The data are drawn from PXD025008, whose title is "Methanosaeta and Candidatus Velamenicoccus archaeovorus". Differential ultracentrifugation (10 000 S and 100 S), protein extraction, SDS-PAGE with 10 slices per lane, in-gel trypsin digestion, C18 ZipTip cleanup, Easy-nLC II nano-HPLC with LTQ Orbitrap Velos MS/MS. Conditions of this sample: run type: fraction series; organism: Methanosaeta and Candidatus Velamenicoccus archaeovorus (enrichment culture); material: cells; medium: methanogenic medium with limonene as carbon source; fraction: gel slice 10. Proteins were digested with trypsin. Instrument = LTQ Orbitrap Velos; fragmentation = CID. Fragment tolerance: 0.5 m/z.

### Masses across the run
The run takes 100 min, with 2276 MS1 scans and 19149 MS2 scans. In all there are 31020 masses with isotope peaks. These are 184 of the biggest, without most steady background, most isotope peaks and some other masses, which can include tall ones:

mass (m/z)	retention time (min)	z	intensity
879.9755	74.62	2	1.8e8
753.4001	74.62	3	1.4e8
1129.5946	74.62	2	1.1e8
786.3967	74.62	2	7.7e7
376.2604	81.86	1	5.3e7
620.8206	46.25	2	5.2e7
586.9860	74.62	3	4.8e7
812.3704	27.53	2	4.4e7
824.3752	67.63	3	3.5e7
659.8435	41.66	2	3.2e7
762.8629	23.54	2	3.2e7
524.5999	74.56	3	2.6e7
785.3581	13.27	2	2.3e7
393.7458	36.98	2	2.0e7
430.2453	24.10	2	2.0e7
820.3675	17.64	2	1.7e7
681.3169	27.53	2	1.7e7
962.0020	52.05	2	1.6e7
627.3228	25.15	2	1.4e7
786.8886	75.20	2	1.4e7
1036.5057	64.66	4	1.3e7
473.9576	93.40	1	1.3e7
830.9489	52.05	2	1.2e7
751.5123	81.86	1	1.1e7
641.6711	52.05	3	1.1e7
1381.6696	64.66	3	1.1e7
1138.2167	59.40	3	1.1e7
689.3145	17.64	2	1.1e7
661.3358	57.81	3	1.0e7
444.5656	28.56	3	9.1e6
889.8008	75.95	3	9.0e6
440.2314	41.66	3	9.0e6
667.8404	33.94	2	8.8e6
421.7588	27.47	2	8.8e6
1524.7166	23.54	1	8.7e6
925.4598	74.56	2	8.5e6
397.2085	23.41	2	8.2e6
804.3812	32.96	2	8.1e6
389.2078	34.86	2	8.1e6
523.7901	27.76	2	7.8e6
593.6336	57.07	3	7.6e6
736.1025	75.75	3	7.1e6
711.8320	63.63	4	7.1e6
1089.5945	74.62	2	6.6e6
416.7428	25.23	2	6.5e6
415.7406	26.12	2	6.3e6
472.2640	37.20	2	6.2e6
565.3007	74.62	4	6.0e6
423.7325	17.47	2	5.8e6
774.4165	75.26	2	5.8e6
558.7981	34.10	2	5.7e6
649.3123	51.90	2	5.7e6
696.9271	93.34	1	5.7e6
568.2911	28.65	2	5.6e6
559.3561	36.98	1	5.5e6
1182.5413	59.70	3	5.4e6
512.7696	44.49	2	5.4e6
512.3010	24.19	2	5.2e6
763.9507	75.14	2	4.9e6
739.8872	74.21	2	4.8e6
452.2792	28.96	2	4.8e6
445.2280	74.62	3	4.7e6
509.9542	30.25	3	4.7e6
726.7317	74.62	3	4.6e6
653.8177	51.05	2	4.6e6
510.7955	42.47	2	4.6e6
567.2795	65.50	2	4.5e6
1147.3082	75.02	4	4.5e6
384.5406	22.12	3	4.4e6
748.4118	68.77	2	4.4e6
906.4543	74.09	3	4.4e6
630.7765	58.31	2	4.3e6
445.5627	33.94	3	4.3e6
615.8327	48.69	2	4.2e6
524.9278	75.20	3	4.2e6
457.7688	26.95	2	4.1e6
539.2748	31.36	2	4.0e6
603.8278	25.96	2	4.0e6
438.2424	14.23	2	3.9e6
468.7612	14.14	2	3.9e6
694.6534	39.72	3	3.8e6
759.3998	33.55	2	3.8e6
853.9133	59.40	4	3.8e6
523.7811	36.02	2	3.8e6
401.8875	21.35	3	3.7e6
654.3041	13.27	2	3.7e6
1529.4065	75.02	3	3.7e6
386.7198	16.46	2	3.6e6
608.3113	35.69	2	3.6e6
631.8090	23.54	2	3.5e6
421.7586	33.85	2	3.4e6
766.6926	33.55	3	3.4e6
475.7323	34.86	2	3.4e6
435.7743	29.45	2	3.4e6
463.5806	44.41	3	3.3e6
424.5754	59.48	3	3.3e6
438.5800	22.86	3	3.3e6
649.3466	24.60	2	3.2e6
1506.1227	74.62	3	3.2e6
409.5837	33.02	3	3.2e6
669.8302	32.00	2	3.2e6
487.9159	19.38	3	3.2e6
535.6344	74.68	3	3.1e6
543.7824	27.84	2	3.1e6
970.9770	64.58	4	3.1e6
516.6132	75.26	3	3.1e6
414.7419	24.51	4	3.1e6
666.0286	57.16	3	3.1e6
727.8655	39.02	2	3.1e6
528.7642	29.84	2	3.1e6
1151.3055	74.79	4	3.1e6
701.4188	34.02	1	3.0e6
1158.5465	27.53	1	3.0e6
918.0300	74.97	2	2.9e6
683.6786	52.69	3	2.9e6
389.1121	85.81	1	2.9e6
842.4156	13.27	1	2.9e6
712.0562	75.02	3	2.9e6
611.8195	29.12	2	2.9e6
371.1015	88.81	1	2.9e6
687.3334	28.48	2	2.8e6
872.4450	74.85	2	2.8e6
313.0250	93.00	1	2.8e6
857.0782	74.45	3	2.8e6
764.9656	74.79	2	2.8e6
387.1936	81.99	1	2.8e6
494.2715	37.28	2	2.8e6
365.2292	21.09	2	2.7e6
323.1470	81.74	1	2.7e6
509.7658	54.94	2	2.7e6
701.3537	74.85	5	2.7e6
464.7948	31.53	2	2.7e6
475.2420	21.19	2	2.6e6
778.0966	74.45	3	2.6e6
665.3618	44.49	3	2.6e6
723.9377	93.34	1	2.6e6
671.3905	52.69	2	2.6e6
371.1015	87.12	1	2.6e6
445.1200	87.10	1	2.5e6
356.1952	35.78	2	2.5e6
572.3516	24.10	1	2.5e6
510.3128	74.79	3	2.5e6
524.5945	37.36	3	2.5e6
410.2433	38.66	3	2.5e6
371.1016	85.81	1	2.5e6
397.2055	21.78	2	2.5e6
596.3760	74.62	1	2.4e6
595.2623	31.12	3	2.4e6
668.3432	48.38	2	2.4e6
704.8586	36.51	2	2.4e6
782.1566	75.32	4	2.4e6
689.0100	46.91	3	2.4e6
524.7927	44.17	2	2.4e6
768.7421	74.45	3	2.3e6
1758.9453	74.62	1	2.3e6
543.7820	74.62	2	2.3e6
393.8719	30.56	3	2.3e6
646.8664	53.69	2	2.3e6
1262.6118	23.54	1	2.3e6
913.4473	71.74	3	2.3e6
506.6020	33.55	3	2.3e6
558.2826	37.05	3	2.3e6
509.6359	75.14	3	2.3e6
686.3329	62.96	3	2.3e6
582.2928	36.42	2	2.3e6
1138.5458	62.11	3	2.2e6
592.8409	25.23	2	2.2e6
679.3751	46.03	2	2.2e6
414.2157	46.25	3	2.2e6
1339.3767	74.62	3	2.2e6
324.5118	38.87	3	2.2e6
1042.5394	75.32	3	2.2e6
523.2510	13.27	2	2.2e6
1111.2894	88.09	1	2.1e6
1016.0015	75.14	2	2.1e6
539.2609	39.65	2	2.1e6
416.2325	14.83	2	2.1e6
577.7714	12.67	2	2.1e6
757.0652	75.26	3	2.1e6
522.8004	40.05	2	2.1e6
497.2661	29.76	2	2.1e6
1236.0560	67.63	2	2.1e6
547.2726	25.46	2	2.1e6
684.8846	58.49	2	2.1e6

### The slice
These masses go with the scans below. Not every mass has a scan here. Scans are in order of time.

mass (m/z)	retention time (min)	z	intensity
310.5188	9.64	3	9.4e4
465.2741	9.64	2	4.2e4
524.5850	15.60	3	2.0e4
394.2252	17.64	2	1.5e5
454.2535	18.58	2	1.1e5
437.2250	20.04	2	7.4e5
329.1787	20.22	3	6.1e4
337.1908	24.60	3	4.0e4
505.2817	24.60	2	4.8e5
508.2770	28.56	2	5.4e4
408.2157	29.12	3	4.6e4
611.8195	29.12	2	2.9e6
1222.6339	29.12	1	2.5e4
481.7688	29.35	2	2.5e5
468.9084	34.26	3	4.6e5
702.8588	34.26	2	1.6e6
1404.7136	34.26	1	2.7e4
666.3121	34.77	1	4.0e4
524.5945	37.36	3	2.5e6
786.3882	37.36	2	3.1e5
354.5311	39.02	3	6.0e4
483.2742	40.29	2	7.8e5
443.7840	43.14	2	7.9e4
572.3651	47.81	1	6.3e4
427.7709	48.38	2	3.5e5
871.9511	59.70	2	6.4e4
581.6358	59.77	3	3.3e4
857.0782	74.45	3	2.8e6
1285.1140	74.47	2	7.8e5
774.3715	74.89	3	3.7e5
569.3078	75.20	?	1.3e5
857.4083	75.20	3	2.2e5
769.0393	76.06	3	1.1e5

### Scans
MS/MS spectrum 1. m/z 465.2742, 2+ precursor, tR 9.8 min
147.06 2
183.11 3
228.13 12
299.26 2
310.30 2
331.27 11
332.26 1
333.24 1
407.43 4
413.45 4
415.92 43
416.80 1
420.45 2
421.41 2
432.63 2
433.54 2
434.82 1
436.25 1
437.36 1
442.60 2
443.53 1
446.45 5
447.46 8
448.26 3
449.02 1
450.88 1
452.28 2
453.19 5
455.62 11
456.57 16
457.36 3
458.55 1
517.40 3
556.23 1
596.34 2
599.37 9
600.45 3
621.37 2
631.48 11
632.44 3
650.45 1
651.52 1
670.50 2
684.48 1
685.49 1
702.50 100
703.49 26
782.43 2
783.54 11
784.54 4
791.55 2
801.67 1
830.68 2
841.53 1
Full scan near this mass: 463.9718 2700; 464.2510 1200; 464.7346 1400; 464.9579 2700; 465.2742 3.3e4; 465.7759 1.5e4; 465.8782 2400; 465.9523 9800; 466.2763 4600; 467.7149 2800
Fragment assignments:
- y1, 147.06
- b2, 228.13
- y3, 331.27
- b4, 413.45
- y8^2+, 415.92
- y4, 446.45
- parent-H2O^2+, 456.57
- y5, 517.40
- b6, 599.37
- b6 iso1, 600.45
- y6, 631.48
- y6 iso1, 632.44
- b7, 670.50
- y7, 702.50
- y7 iso1, 703.49
- b8, 783.54
- b8 iso1, 784.54
Best candidate: VKANADAIK
Est. probability: 99%

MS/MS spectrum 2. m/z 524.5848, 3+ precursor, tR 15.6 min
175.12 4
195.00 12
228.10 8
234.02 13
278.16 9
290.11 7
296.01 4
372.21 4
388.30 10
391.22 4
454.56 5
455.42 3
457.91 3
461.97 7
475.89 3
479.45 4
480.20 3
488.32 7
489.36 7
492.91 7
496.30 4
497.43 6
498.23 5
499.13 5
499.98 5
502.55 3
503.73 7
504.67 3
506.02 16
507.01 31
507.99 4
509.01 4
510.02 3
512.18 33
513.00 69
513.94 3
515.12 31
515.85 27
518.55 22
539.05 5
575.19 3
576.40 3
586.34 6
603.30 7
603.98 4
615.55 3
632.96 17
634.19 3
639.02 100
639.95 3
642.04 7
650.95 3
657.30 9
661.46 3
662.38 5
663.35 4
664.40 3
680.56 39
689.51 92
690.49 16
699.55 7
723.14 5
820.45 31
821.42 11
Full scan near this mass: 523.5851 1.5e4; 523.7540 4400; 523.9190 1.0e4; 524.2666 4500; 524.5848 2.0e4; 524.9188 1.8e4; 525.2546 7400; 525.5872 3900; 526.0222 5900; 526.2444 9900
Fragment assignments:
- y1, 175.12
- b2, 195.00
- b3-H2O, 278.16
- y2, 290.11
- b3, 296.01
- y6^2+, 388.30
- y8^2+, 488.32
- b5, 496.30
- y13^3+, 506.02
- parent-H2O^3+, 518.55
- y4, 575.19
- y10^2+, 603.30
- b12-H2O^2+, 632.96
- y11^2+, 639.02
- y12-H2O^2+, 680.56
- y12^2+, 689.51
Best candidate: GHTAETAESLREDR
Est. probability: 98%

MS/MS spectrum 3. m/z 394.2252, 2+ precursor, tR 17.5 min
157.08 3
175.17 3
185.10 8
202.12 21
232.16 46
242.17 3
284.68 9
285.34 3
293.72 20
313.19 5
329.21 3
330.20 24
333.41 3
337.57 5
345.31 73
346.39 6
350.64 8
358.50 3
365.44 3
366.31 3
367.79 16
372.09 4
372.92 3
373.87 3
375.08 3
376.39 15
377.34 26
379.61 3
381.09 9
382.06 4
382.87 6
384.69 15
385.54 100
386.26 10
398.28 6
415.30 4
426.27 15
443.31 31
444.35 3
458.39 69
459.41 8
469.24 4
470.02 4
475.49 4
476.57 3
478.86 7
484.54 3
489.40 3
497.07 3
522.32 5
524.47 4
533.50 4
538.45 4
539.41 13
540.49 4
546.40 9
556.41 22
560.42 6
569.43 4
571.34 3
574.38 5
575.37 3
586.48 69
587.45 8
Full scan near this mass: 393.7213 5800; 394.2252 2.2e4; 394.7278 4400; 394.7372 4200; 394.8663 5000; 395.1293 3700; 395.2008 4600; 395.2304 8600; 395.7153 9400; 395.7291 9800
Fragment assignments:
- y1, 175.17
- b2-NH3, 185.10
- b2, 202.12
- y2, 232.16
- y5^2+, 293.72
- b3-NH3, 313.19
- b3, 330.20
- y3, 345.31
- parent-H2O^2+, 385.54
- b4-NH3, 426.27
- b4, 443.31
- b4 iso1, 444.35
- y4, 458.39
- y4 iso1, 459.41
- b5-H2O, 538.45
- b5-NH3, 539.41
- b5-NH3 iso1, 540.49
- b5, 556.41
- y5-NH3, 569.43
- y5, 586.48
- y5 iso1, 587.45
Best candidate: SNQIIGR
Est. probability: 99%

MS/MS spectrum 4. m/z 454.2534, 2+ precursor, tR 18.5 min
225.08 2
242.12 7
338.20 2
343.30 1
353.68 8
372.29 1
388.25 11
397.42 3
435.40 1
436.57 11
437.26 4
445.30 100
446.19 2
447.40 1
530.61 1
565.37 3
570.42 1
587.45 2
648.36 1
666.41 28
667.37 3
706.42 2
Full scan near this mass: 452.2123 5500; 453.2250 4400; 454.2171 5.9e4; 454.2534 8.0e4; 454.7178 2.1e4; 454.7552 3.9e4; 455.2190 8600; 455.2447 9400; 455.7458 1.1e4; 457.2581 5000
Fragment assignments:
- b2-NH3, 225.08
- b2, 242.12
- y2, 338.20
- y3, 437.26
- parent-H2O^2+, 445.30
- y4, 565.37
- b5, 570.42
- y5, 666.41
- y5 iso1, 667.37
Best candidate: LQTQVYR
Est. probability: 99%

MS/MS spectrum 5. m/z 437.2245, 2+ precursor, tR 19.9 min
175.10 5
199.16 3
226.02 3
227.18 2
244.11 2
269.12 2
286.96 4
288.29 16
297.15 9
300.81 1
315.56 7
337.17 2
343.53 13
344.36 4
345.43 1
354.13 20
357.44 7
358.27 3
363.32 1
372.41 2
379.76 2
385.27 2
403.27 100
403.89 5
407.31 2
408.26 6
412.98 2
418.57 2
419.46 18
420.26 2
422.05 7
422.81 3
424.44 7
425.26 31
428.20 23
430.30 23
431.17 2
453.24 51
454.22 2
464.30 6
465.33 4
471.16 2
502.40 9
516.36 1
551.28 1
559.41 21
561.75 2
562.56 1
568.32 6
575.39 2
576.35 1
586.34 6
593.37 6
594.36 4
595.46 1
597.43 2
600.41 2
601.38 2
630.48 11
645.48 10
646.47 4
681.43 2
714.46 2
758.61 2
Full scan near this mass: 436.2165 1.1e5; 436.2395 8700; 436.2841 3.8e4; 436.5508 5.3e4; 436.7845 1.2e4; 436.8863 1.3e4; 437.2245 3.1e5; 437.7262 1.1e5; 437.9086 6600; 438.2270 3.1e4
Fragment assignments:
- y1, 175.10
- b2, 244.11
- y2, 288.29
- b3-H2O, 297.15
- b4-H2O, 354.13
- y3, 403.27
- parent-H2O^2+, 428.20
- b5-H2O, 453.24
- y4, 502.40
- y5, 559.41
- b6-H2O, 568.32
- b6, 586.34
- y6, 630.48
- b7-H2O, 681.43
Best candidate: ENAGVDLR
Est. probability: 99%

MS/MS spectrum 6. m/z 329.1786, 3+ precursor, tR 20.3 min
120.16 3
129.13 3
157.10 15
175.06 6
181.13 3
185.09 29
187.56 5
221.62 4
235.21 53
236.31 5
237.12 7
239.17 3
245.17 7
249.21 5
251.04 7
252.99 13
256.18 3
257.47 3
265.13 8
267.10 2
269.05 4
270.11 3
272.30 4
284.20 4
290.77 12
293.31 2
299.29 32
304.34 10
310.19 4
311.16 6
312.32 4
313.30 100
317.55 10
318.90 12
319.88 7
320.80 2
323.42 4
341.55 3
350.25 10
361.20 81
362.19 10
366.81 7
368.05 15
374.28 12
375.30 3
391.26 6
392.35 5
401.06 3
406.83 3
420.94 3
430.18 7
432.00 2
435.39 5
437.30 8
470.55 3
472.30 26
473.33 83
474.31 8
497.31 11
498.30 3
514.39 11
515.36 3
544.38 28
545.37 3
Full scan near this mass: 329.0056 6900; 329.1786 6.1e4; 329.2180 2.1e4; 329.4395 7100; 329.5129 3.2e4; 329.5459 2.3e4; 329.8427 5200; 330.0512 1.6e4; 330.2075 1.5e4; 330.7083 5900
Fragment assignments:
- immonium F, 120.16
- y1-H2O, 157.10
- y1, 175.06
- b2, 237.12
- b5-H2O^2+ or y2, 304.34
- b5^2+, 313.30
- y5^2+, 318.90
- b3, 350.25
- y3, 361.20
- y3 iso1, 362.19
- b4, 497.31
- b4 iso1, 498.30
Best candidate: VHIFQGER
Est. probability: 99%

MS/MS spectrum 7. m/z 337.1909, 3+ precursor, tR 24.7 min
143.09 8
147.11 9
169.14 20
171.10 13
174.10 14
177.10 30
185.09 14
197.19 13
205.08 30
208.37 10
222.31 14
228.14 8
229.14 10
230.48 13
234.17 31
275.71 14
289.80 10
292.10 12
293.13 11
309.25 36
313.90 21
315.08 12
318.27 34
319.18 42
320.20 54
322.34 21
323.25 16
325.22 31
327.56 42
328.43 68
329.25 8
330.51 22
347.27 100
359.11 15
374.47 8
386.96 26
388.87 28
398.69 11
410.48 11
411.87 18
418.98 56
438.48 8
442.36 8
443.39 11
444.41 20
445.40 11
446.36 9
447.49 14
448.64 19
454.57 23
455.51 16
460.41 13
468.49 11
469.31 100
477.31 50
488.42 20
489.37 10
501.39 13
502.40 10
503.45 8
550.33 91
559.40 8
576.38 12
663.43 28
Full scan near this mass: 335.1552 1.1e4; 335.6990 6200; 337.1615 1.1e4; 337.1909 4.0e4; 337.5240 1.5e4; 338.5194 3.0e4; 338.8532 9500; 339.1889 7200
Fragment assignments:
- y1, 147.11
- y2, 234.17
- b4^2+, 275.71
- b2, 292.10
- y3, 347.27
- b6^2+, 388.87
- y4, 460.41
- b4, 550.33
- b5, 663.43
Best candidate: KYEELLSK
Est. probability: 90%

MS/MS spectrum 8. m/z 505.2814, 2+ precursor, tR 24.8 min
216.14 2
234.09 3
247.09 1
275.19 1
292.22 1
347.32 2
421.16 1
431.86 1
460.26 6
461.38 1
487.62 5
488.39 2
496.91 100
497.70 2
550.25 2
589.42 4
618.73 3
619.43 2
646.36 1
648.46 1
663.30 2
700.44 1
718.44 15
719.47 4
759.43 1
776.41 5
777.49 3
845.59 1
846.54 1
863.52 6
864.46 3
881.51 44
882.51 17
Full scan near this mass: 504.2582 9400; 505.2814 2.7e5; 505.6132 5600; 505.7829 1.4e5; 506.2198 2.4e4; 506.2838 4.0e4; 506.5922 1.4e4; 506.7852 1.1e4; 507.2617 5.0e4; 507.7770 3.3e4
The same neutral mass as scan 7, at another charge and at about the same time. Recurring here: scan 7's b4, b5, y2 and y4.
Fragment assignments:
- y2, 234.09
- y4, 460.26
- y4 iso1, 461.38
- b4, 550.25
- y5, 589.42
- b5, 663.30
- y6, 718.44
- y6 iso1, 719.47
- b6, 776.41
- b6 iso1, 777.49
- y7, 881.51
- y7 iso1, 882.51
Best candidate: KYEELLSK
Est. probability: 99%

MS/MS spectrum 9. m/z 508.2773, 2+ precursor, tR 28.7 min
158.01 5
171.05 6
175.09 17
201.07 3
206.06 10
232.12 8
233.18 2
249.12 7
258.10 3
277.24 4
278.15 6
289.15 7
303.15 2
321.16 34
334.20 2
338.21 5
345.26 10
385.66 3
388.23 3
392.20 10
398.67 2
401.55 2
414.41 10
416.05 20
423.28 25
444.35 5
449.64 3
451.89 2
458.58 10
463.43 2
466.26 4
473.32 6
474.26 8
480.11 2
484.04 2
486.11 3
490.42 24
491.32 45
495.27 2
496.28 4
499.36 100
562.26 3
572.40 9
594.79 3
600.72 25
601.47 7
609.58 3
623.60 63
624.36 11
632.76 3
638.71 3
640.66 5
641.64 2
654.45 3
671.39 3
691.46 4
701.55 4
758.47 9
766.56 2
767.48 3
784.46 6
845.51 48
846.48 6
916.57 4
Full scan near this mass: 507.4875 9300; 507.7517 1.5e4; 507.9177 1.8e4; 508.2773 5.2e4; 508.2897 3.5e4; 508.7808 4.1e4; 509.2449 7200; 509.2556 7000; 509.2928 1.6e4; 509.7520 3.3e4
Fragment assignments:
- y1, 175.09
- y2, 232.12
- b3, 258.10
- y3, 345.26
- y8-H2O^2+, 414.41
- y8^2+, 423.28
- b5, 444.35
- parent-H2O^2+, 499.36
- y5, 572.40
- b7-NH3, 654.45
- b7, 671.39
- y7, 758.47
- b8-NH3, 767.48
- b8, 784.46
- y8, 845.51
- y8 iso1, 846.48
- y9, 916.57
Best candidate: VASGENLLGR
Est. probability: 90%

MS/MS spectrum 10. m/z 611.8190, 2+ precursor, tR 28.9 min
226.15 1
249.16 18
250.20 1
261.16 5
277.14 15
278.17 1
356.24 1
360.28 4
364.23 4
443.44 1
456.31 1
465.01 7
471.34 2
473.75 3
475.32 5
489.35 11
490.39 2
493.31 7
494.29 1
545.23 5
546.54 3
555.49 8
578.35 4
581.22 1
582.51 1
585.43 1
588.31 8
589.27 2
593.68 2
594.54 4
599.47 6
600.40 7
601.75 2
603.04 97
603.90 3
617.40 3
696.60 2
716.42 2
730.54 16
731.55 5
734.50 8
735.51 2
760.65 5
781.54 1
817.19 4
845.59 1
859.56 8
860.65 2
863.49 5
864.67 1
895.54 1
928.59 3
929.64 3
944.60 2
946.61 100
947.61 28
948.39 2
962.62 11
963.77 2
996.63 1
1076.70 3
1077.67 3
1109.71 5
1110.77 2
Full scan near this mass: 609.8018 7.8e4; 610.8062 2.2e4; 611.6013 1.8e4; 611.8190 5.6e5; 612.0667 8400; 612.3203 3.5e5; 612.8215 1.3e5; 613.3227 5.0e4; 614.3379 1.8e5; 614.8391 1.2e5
Fragment assignments:
- a2, 249.16
- y2, 261.16
- b2, 277.14
- y3, 360.28
- b3, 364.23
- b4-H2O, 475.32
- y4, 489.35
- y4 iso1, 490.39
- b4, 493.31
- b4 iso1, 494.29
- y9^2+, 555.49
- b5-H2O, 588.31
- b5-H2O iso1, 589.27
- y5-H2O, 599.47
- y5-NH3, 600.40
- parent-H2O^2+, 603.04
- y5, 617.40
- b6-H2O, 716.42
- y6, 730.54
- y6 iso1, 731.55
- b6, 734.50
- b6 iso1, 735.51
- y7, 859.56
- y7 iso1, 860.65
- b7, 863.49
- b7 iso1, 864.67
- y8-H2O, 928.59
- b8-H2O, 944.60
- y8, 946.61
- y8 iso1, 947.61
- b8, 962.62
- b8 iso1, 963.77
- b9, 1076.70
- y9, 1109.71
- y9 iso1, 1110.77
Best candidate: IYSEIQEVNK
Est. probability: 99%

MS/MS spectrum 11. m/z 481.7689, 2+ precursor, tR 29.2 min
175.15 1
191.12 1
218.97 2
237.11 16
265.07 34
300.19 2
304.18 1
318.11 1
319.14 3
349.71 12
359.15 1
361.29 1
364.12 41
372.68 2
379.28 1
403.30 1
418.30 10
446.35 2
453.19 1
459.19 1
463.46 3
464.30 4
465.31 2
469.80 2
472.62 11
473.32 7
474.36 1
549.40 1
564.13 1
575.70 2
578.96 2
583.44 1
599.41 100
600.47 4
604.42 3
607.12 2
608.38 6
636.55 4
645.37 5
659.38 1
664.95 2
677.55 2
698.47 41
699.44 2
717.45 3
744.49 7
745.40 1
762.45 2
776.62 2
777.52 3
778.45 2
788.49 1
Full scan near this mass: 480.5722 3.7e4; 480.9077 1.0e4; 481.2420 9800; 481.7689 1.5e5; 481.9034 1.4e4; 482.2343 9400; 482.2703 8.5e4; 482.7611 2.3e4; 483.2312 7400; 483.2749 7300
Fragment assignments: no ion series assigned
Best candidate: no reliable match

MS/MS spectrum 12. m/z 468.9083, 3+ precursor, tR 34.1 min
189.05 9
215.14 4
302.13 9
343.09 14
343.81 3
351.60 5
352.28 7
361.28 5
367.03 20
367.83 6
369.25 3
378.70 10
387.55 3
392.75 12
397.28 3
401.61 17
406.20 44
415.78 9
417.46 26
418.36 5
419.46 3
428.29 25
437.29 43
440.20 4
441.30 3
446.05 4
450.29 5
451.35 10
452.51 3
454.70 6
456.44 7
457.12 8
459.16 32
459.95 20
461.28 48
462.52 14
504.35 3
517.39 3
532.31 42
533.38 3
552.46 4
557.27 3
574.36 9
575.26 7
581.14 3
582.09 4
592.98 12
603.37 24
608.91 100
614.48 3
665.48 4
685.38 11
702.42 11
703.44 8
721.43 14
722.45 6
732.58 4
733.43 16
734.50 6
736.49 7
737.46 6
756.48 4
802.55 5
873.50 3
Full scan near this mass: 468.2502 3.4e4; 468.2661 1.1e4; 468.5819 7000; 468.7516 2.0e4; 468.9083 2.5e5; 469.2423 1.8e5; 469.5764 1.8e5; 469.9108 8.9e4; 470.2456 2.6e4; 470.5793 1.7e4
Fragment assignments:
- b2, 189.05
- y7^2+, 302.13
- b8-H2O^2+, 392.75
- b8^2+, 401.61
- y9^2+, 415.78
- b9-H2O^2+, 428.29
- b9^2+, 437.29
- y10^2+, 451.35
- y5, 461.28
- b5, 504.35
- y6, 532.31
- y6 iso1, 533.38
- b6-H2O, 557.27
- y7, 603.37
- y13^2+, 608.91
- b7-H2O or y8-NH3, 685.38
- y8, 702.42
- b8, 802.55
- b9, 873.50
Best candidate: STPFAAQVAAGDAAK
Est. probability: 99%

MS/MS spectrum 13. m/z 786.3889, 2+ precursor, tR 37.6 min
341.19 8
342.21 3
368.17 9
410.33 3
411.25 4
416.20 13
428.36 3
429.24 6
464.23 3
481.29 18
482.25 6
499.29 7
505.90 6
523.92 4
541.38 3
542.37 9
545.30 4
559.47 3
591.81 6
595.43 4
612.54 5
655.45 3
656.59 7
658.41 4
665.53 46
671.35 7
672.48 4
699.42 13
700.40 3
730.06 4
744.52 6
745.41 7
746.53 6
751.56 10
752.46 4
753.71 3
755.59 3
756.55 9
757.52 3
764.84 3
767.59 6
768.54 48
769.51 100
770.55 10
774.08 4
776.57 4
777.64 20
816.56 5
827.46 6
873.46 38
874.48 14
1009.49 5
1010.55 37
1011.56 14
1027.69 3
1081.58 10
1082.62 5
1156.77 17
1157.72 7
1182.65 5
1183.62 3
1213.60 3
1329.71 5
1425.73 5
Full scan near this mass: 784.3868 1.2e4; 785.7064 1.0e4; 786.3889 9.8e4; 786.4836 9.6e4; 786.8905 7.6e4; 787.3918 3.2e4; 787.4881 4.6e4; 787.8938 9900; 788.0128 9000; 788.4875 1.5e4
Fragment assignments:
- y3-H2O, 341.19
- y4, 416.20
- y11^2+, 541.38
- y5, 545.30
- y12^2+, 591.81
- y6, 658.41
- y13^2+, 665.53
- a6, 671.35
- b6, 699.42
- b6 iso1, 700.40
- y14^2+, 730.06
- y7, 745.41
- b7, 756.55
- b7 iso1, 757.52
- parent-H2O^2+, 777.64
- y8, 816.56
- b8, 827.46
- y9, 873.46
- y9 iso1, 874.48
- b10-H2O, 1009.49
- y10, 1010.55
- y10 iso1, 1011.56
- b10, 1027.69
- y11, 1081.58
- y11 iso1, 1082.62
- b11, 1156.77
- b11 iso1, 1157.72
- y12, 1182.65
- y12 iso1, 1183.62
- b12, 1213.60
- y13, 1329.71
- b14, 1425.73
Best candidate: LEFTAHGASIEGPDK
Est. probability: 99%

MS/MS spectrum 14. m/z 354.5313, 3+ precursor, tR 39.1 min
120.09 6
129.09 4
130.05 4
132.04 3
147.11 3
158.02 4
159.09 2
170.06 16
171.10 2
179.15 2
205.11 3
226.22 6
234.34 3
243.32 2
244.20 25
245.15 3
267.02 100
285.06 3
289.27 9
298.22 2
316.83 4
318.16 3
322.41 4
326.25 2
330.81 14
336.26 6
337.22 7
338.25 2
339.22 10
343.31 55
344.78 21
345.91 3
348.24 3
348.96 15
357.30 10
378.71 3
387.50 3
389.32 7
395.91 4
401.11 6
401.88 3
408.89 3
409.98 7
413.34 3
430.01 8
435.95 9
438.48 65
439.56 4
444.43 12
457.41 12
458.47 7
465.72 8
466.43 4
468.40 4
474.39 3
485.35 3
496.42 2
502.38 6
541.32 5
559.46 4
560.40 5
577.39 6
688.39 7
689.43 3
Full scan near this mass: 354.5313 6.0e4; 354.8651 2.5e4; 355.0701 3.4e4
Fragment assignments:
- immonium F, 120.09
- y1, 147.11
- y2, 244.20
- b4^2+, 289.27
- y3-H2O, 339.22
- parent-H2O^3+, 348.96
- y3, 357.30
- y7^2+, 438.48
- y4, 485.35
- b4, 577.39
Best candidate: WKDFQLPK
Est. probability: 99%

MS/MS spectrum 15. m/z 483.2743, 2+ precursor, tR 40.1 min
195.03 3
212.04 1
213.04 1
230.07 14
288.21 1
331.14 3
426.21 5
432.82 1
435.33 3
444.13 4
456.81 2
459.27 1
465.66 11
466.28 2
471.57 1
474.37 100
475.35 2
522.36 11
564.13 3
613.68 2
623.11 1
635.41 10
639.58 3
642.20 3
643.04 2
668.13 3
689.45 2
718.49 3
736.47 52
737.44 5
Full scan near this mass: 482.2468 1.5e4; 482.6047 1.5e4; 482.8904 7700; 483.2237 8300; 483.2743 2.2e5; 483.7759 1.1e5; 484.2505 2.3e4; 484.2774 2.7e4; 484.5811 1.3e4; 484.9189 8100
Fragment assignments:
- b2, 230.07
- y2, 288.21
- b3, 331.14
- b4-H2O, 426.21
- y3, 435.33
- b4, 444.13
- parent-H2O^2+, 474.37
- y4, 522.36
- y5, 635.41
- y6-H2O, 718.49
- y6, 736.47
- y6 iso1, 737.44
Best candidate: TQTISFLR
Est. probability: 99%

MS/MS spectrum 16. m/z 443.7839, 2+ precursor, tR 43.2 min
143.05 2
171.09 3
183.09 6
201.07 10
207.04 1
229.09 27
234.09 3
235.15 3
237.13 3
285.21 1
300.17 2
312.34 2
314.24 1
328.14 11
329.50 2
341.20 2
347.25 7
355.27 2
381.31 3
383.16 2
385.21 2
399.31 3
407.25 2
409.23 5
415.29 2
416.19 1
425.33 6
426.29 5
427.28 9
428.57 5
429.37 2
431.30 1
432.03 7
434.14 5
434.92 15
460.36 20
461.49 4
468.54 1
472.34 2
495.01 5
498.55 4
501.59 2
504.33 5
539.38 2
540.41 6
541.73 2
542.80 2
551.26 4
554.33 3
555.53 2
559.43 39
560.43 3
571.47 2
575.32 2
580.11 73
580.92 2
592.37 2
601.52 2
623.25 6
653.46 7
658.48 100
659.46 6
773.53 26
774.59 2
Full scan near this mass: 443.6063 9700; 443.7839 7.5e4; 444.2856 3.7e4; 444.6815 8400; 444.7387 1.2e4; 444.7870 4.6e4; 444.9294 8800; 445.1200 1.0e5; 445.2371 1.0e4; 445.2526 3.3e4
Fragment assignments:
- a2, 201.07
- b2, 229.09
- y2, 234.09
- a3, 300.17
- b3, 328.14
- y3, 347.25
- a4, 399.31
- b4-H2O, 409.23
- b4, 427.28
- parent-H2O^2+, 434.92
- y4, 460.36
- y4 iso1, 461.49
- b5, 540.41
- y5, 559.43
- y5 iso1, 560.43
- b6, 653.46
- y6, 658.48
- y6 iso1, 659.46
- y7, 773.53
- y7 iso1, 774.59
Best candidate: IDVVILSK
Est. probability: 99%

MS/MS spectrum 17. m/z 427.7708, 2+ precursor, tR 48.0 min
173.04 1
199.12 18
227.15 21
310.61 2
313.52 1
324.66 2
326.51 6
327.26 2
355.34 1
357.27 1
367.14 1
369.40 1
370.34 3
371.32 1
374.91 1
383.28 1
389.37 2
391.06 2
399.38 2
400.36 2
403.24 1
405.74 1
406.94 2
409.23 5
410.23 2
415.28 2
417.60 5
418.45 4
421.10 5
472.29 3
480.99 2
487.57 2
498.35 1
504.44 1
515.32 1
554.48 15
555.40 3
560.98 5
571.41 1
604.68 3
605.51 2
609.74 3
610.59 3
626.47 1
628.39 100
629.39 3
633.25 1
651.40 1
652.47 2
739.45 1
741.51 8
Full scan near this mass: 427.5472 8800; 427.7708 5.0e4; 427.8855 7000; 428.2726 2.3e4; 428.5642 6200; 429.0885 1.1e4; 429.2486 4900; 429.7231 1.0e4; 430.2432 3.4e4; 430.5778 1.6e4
Fragment assignments:
- a2, 199.12
- b2, 227.15
- y4, 472.29
- y5-NH3, 554.48
- y5-NH3 iso1, 555.40
- y6, 628.39
- y6 iso1, 629.39
- y7, 741.51
Best candidate: ILGVDLPK
Est. probability: 99%

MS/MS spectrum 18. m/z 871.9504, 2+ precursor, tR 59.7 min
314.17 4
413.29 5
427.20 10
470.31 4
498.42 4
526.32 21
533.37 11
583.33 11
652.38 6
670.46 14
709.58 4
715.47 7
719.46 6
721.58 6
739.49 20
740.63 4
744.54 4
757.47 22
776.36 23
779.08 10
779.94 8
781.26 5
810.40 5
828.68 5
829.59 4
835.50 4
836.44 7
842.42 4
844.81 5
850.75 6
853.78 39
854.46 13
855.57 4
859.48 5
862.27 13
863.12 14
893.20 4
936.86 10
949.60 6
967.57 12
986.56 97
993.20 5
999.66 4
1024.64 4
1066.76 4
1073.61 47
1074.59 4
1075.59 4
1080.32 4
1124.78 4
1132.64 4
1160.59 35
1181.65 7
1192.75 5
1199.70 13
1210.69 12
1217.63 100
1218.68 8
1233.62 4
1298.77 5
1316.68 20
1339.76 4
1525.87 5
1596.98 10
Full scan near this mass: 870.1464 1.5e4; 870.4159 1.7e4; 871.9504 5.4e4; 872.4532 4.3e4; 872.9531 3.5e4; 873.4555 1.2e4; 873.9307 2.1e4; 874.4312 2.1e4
Fragment assignments:
- b3, 314.17
- b4, 427.20
- a5, 498.42
- b5, 526.32
- y5, 533.37
- b6, 583.33
- b7-H2O, 652.38
- b7, 670.46
- y14^2+, 715.47
- y6, 719.46
- b8-H2O, 739.49
- b8-H2O iso1, 740.63
- b8, 757.47
- y7, 776.36
- b9, 854.46
- b9 iso1, 855.57
- parent-H2O^2+, 863.12
- b10-H2O, 949.60
- b10, 967.57
- y9, 986.56
- b11, 1024.64
- y10, 1073.61
- y10 iso1, 1074.59
- y11, 1160.59
- b12-H2O, 1192.75
- y12-H2O, 1199.70
- b12, 1210.69
- y12, 1217.63
- y12 iso1, 1218.68
- y13-H2O, 1298.77
- y13, 1316.68
- b13, 1339.76
- b15, 1525.87
- b16, 1596.98
Best candidate: AIELVGSSPIGWEDAAK
Est. probability: 99%

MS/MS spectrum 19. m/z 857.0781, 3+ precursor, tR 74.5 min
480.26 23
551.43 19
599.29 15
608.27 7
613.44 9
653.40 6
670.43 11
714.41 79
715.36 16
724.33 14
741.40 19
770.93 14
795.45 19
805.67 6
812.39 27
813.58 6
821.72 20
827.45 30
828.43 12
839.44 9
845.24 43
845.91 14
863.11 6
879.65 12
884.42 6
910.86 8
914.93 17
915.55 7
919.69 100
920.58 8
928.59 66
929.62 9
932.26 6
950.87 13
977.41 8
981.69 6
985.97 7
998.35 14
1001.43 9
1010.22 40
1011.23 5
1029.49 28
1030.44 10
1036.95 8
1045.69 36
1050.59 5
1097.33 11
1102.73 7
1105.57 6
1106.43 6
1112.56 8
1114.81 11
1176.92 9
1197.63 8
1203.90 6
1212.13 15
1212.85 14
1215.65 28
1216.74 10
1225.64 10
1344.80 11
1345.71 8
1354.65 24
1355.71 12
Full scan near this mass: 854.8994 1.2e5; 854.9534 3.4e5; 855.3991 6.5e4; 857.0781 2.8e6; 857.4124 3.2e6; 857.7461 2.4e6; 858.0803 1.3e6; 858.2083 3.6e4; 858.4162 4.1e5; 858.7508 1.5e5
Fragment assignments:
- y4, 480.26
- y5, 551.43
- b5, 599.29
- y10^2+, 608.27
- b12^2+, 613.44
- b6-NH3, 653.40
- b6, 670.43
- y6, 714.41
- y6 iso1, 715.36
- b7-NH3, 724.33
- b7, 741.40
- b14^2+, 770.93
- b8, 812.39
- b8 iso1, 813.58
- b15^2+, 821.72
- y7, 827.45
- y7 iso1, 828.43
- b16-H2O^2+, 863.11
- y15^2+, 879.65
- y16^2+, 914.93
- b17-H2O^2+, 919.69
- y8 or b17^2+, 928.59
- y18^2+, 985.97
- b10, 998.35
- b18^2+, 1010.22
- y9, 1029.49
- y9 iso1, 1030.44
- b19^2+, 1045.69
- y19^2+, 1050.59
- y20-H2O^2+, 1105.57
- b11, 1112.56
- y20^2+, 1114.81
- y10-H2O, 1197.63
- b22^2+, 1212.13
- y10, 1215.65
- y10 iso1, 1216.74
- b12, 1225.64
- y11, 1344.80
- y11 iso1, 1345.71
- b13, 1354.65
- b13 iso1, 1355.71
Best candidate: NNLQEAAAGENLEWTTLYADFAK
Est. probability: 99%

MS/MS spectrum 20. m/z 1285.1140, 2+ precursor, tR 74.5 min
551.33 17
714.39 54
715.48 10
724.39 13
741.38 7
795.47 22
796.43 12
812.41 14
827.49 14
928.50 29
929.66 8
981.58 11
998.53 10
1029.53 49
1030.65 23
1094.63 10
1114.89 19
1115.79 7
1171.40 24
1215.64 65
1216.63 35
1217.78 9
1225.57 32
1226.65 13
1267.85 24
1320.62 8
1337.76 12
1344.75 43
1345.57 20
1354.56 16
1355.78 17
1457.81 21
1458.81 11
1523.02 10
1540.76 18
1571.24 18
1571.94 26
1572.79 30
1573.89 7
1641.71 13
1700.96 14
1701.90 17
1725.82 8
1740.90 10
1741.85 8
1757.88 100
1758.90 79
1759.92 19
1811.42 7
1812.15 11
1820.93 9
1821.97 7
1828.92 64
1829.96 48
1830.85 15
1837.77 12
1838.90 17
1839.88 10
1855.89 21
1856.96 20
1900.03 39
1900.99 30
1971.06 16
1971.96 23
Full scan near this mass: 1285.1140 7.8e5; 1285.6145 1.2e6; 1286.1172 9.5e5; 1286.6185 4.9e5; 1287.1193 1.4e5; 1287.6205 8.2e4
Same neutral mass as scan 19, in a different charge state and at about the same time. Recurring here: that scan's b13, y5, y6, y7, y9, y10, y11 and y20^2+.
Fragment assignments:
- y5, 551.33
- y6, 714.39
- y6 iso1, 715.48
- b7-NH3, 724.39
- b7, 741.38
- b8-NH3, 795.47
- b8-NH3 iso1, 796.43
- b8, 812.41
- y7, 827.49
- y8, 928.50
- y8 iso1, 929.66
- b10-NH3, 981.58
- b10, 998.53
- y9, 1029.53
- y9 iso1, 1030.65
- y20^2+, 1114.89
- y21^2+, 1171.40
- y10, 1215.64
- y10 iso1, 1216.63
- b12, 1225.57
- b12 iso1, 1226.65
- y11, 1344.75
- y11 iso1, 1345.57
- b13, 1354.56
- y12, 1457.81
- y12 iso1, 1458.81
- b14, 1540.76
- y13, 1571.94
- y13 iso1, 1572.79
- b15, 1641.71
- y14, 1700.96
- y14 iso1, 1701.90
- b16-NH3, 1725.82
- y15-NH3, 1740.90
- y15-NH3 iso1, 1741.85
- y15, 1757.88
- y15 iso1, 1758.90
- y16, 1828.92
- y16 iso1, 1829.96
- b17-NH3, 1838.90
- b17-NH3 iso1, 1839.88
- b17, 1855.89
- b17 iso1, 1856.96
- y17, 1900.03
- y17 iso1, 1900.99
- y18, 1971.06
- y18 iso1, 1971.96
Best candidate: NNLQEAAAGENLEWTTLYADFAK
Est. probability: 99%

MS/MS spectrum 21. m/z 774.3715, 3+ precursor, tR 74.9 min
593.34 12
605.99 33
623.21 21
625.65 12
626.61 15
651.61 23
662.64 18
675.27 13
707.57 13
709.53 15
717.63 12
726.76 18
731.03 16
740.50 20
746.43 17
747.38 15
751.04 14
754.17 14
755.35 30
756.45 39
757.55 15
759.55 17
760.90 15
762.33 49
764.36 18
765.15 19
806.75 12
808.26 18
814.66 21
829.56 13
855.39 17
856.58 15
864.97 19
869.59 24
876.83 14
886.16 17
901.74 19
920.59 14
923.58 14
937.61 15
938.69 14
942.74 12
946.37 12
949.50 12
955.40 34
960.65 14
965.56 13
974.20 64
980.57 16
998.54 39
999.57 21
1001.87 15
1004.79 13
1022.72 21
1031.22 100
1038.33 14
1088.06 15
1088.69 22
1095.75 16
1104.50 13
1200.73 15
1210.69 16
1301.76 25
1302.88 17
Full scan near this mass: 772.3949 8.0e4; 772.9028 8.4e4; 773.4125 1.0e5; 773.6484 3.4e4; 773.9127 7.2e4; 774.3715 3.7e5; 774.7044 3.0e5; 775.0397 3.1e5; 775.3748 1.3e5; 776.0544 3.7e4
Fragment assignments:
- y5, 593.34
- b10^2+, 605.99
- b11^2+, 662.64
- y6, 740.50
- b14^2+, 864.97
- y7, 869.59
- b16^2+, 974.20
- y16^2+ or y8-H2O, 980.57
- y8, 998.54
- y8 iso1, 999.57
- y17^2+, 1031.22
- b18^2+, 1088.06
- b9 or y18-H2O^2+, 1095.75
- b10, 1210.69
Best candidate: LFTDDRLYADIEEM[Oxidation]FADLK
Est. probability: 99%

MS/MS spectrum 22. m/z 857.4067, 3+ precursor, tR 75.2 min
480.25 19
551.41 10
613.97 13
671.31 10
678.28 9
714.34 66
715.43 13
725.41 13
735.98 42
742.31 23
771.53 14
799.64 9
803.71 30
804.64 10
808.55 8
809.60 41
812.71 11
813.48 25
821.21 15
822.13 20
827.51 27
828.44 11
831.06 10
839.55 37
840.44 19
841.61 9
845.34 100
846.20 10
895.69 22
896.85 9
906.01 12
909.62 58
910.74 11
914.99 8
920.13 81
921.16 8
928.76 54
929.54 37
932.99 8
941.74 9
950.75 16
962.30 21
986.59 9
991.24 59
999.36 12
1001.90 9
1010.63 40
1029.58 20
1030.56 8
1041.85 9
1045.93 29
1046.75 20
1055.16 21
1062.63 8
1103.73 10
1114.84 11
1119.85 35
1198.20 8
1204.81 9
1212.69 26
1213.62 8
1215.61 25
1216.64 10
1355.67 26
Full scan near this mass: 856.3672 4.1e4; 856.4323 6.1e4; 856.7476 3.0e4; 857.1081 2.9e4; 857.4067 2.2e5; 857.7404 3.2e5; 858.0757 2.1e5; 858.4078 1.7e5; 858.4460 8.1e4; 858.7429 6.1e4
Fragment assignments:
- y4, 480.25
- y5, 551.41
- b12^2+, 613.97
- b6, 671.31
- b13^2+, 678.28
- y6, 714.34
- y6 iso1, 715.43
- b7-NH3, 725.41
- b7, 742.31
- b14^2+, 771.53
- b8, 813.48
- b15^2+, 822.13
- y7, 827.51
- y7 iso1, 828.44
- y16^2+, 914.99
- b17-H2O^2+, 920.13
- b17^2+ or y8, 928.76
- y17^2+, 950.75
- b18^2+, 1010.63
- y9, 1029.58
- y9 iso1, 1030.56
- b20^2+, 1103.73
- y20^2+, 1114.84
- b22^2+, 1212.69
- y10, 1215.61
- y10 iso1, 1216.64
- b13, 1355.67
Best candidate: NN[Deamidated]LQEAAAGENLEWTTLYADFAK
Est. probability: 45%
Could also be: N[Deamidated]NLQEAAAGENLEWTTLYADFAK (confidence 30%); NNLQ[Deamidated]EAAAGENLEWTTLYADFAK (confidence 15%)
These differ only in where the modification sits.

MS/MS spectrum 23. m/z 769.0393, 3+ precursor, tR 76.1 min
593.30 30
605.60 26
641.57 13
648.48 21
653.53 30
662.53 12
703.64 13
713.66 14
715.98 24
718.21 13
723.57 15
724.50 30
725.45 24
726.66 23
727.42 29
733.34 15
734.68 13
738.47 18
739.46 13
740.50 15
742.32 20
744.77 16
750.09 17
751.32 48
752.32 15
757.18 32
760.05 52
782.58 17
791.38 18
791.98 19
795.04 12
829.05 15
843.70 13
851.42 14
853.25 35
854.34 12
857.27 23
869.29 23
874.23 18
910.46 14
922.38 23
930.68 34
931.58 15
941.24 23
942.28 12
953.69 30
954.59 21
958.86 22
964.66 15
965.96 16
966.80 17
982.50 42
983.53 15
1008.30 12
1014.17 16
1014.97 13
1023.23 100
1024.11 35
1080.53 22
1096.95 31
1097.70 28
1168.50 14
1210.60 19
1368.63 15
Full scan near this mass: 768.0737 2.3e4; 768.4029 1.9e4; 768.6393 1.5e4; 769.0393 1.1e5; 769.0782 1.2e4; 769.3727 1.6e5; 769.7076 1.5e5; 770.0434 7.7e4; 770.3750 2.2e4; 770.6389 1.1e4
Compared with scan 21, this peptide measures about 16.00 Da lighter. The peaks in common include that scan's b11^2+ and y5. Shifted by that mass, divided by the ion's charge: scan 21's b16^2+ to 965.96, y6 to 724.50, y7 to 853.25, y8 to 982.50.
Fragment assignments:
- y5, 593.30
- y11^2+, 641.57
- b11-H2O^2+, 653.53
- b11^2+, 662.53
- y6, 724.50
- b13^2+, 791.38
- y7, 853.25
- y7 iso1, 854.34
- y14^2+ or b14^2+, 857.27
- b15^2+, 930.68
- b16^2+, 965.96
- y8, 982.50
- y8 iso1, 983.53
- y17^2+ or b17^2+, 1023.23
- y18^2+, 1096.95
- y10 or b10, 1210.60
Best candidate: LFTDDRLYADIEEMFADLK
Est. probability: 99%

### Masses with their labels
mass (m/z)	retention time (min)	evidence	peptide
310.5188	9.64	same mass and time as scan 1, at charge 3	VKANADAIK
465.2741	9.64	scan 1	VKANADAIK
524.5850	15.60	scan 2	GHTAETAESLREDR
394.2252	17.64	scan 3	SNQIIGR
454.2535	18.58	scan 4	LQTQVYR
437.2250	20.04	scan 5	ENAGVDLR
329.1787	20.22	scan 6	VHIFQGER
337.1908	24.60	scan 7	KYEELLSK
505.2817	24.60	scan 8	KYEELLSK
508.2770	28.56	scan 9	VASGENLLGR
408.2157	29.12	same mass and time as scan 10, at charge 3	IYSEIQEVNK
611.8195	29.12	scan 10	IYSEIQEVNK
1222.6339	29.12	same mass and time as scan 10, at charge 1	IYSEIQEVNK
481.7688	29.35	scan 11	not assigned
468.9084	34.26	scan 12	STPFAAQVAAGDAAK
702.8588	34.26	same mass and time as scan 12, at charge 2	STPFAAQVAAGDAAK
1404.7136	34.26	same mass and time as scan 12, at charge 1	STPFAAQVAAGDAAK
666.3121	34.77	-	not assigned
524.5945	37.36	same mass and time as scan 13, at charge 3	LEFTAHGASIEGPDK
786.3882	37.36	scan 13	LEFTAHGASIEGPDK
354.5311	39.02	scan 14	WKDFQLPK
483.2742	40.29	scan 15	TQTISFLR
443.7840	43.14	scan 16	IDVVILSK
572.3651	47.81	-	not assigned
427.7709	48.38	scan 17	ILGVDLPK
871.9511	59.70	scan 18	AIELVGSSPIGWEDAAK
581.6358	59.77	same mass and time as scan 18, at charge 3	AIELVGSSPIGWEDAAK
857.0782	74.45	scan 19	NNLQEAAAGENLEWTTLYADFAK
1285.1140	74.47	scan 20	NNLQEAAAGENLEWTTLYADFAK
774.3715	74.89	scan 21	LFTDDRLYADIEEM[Oxidation]FADLK
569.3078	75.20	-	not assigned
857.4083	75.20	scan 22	NN[Deamidated]LQEAAAGENLEWTTLYADFAK (site uncertain)
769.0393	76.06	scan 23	LFTDDRLYADIEEMFADLK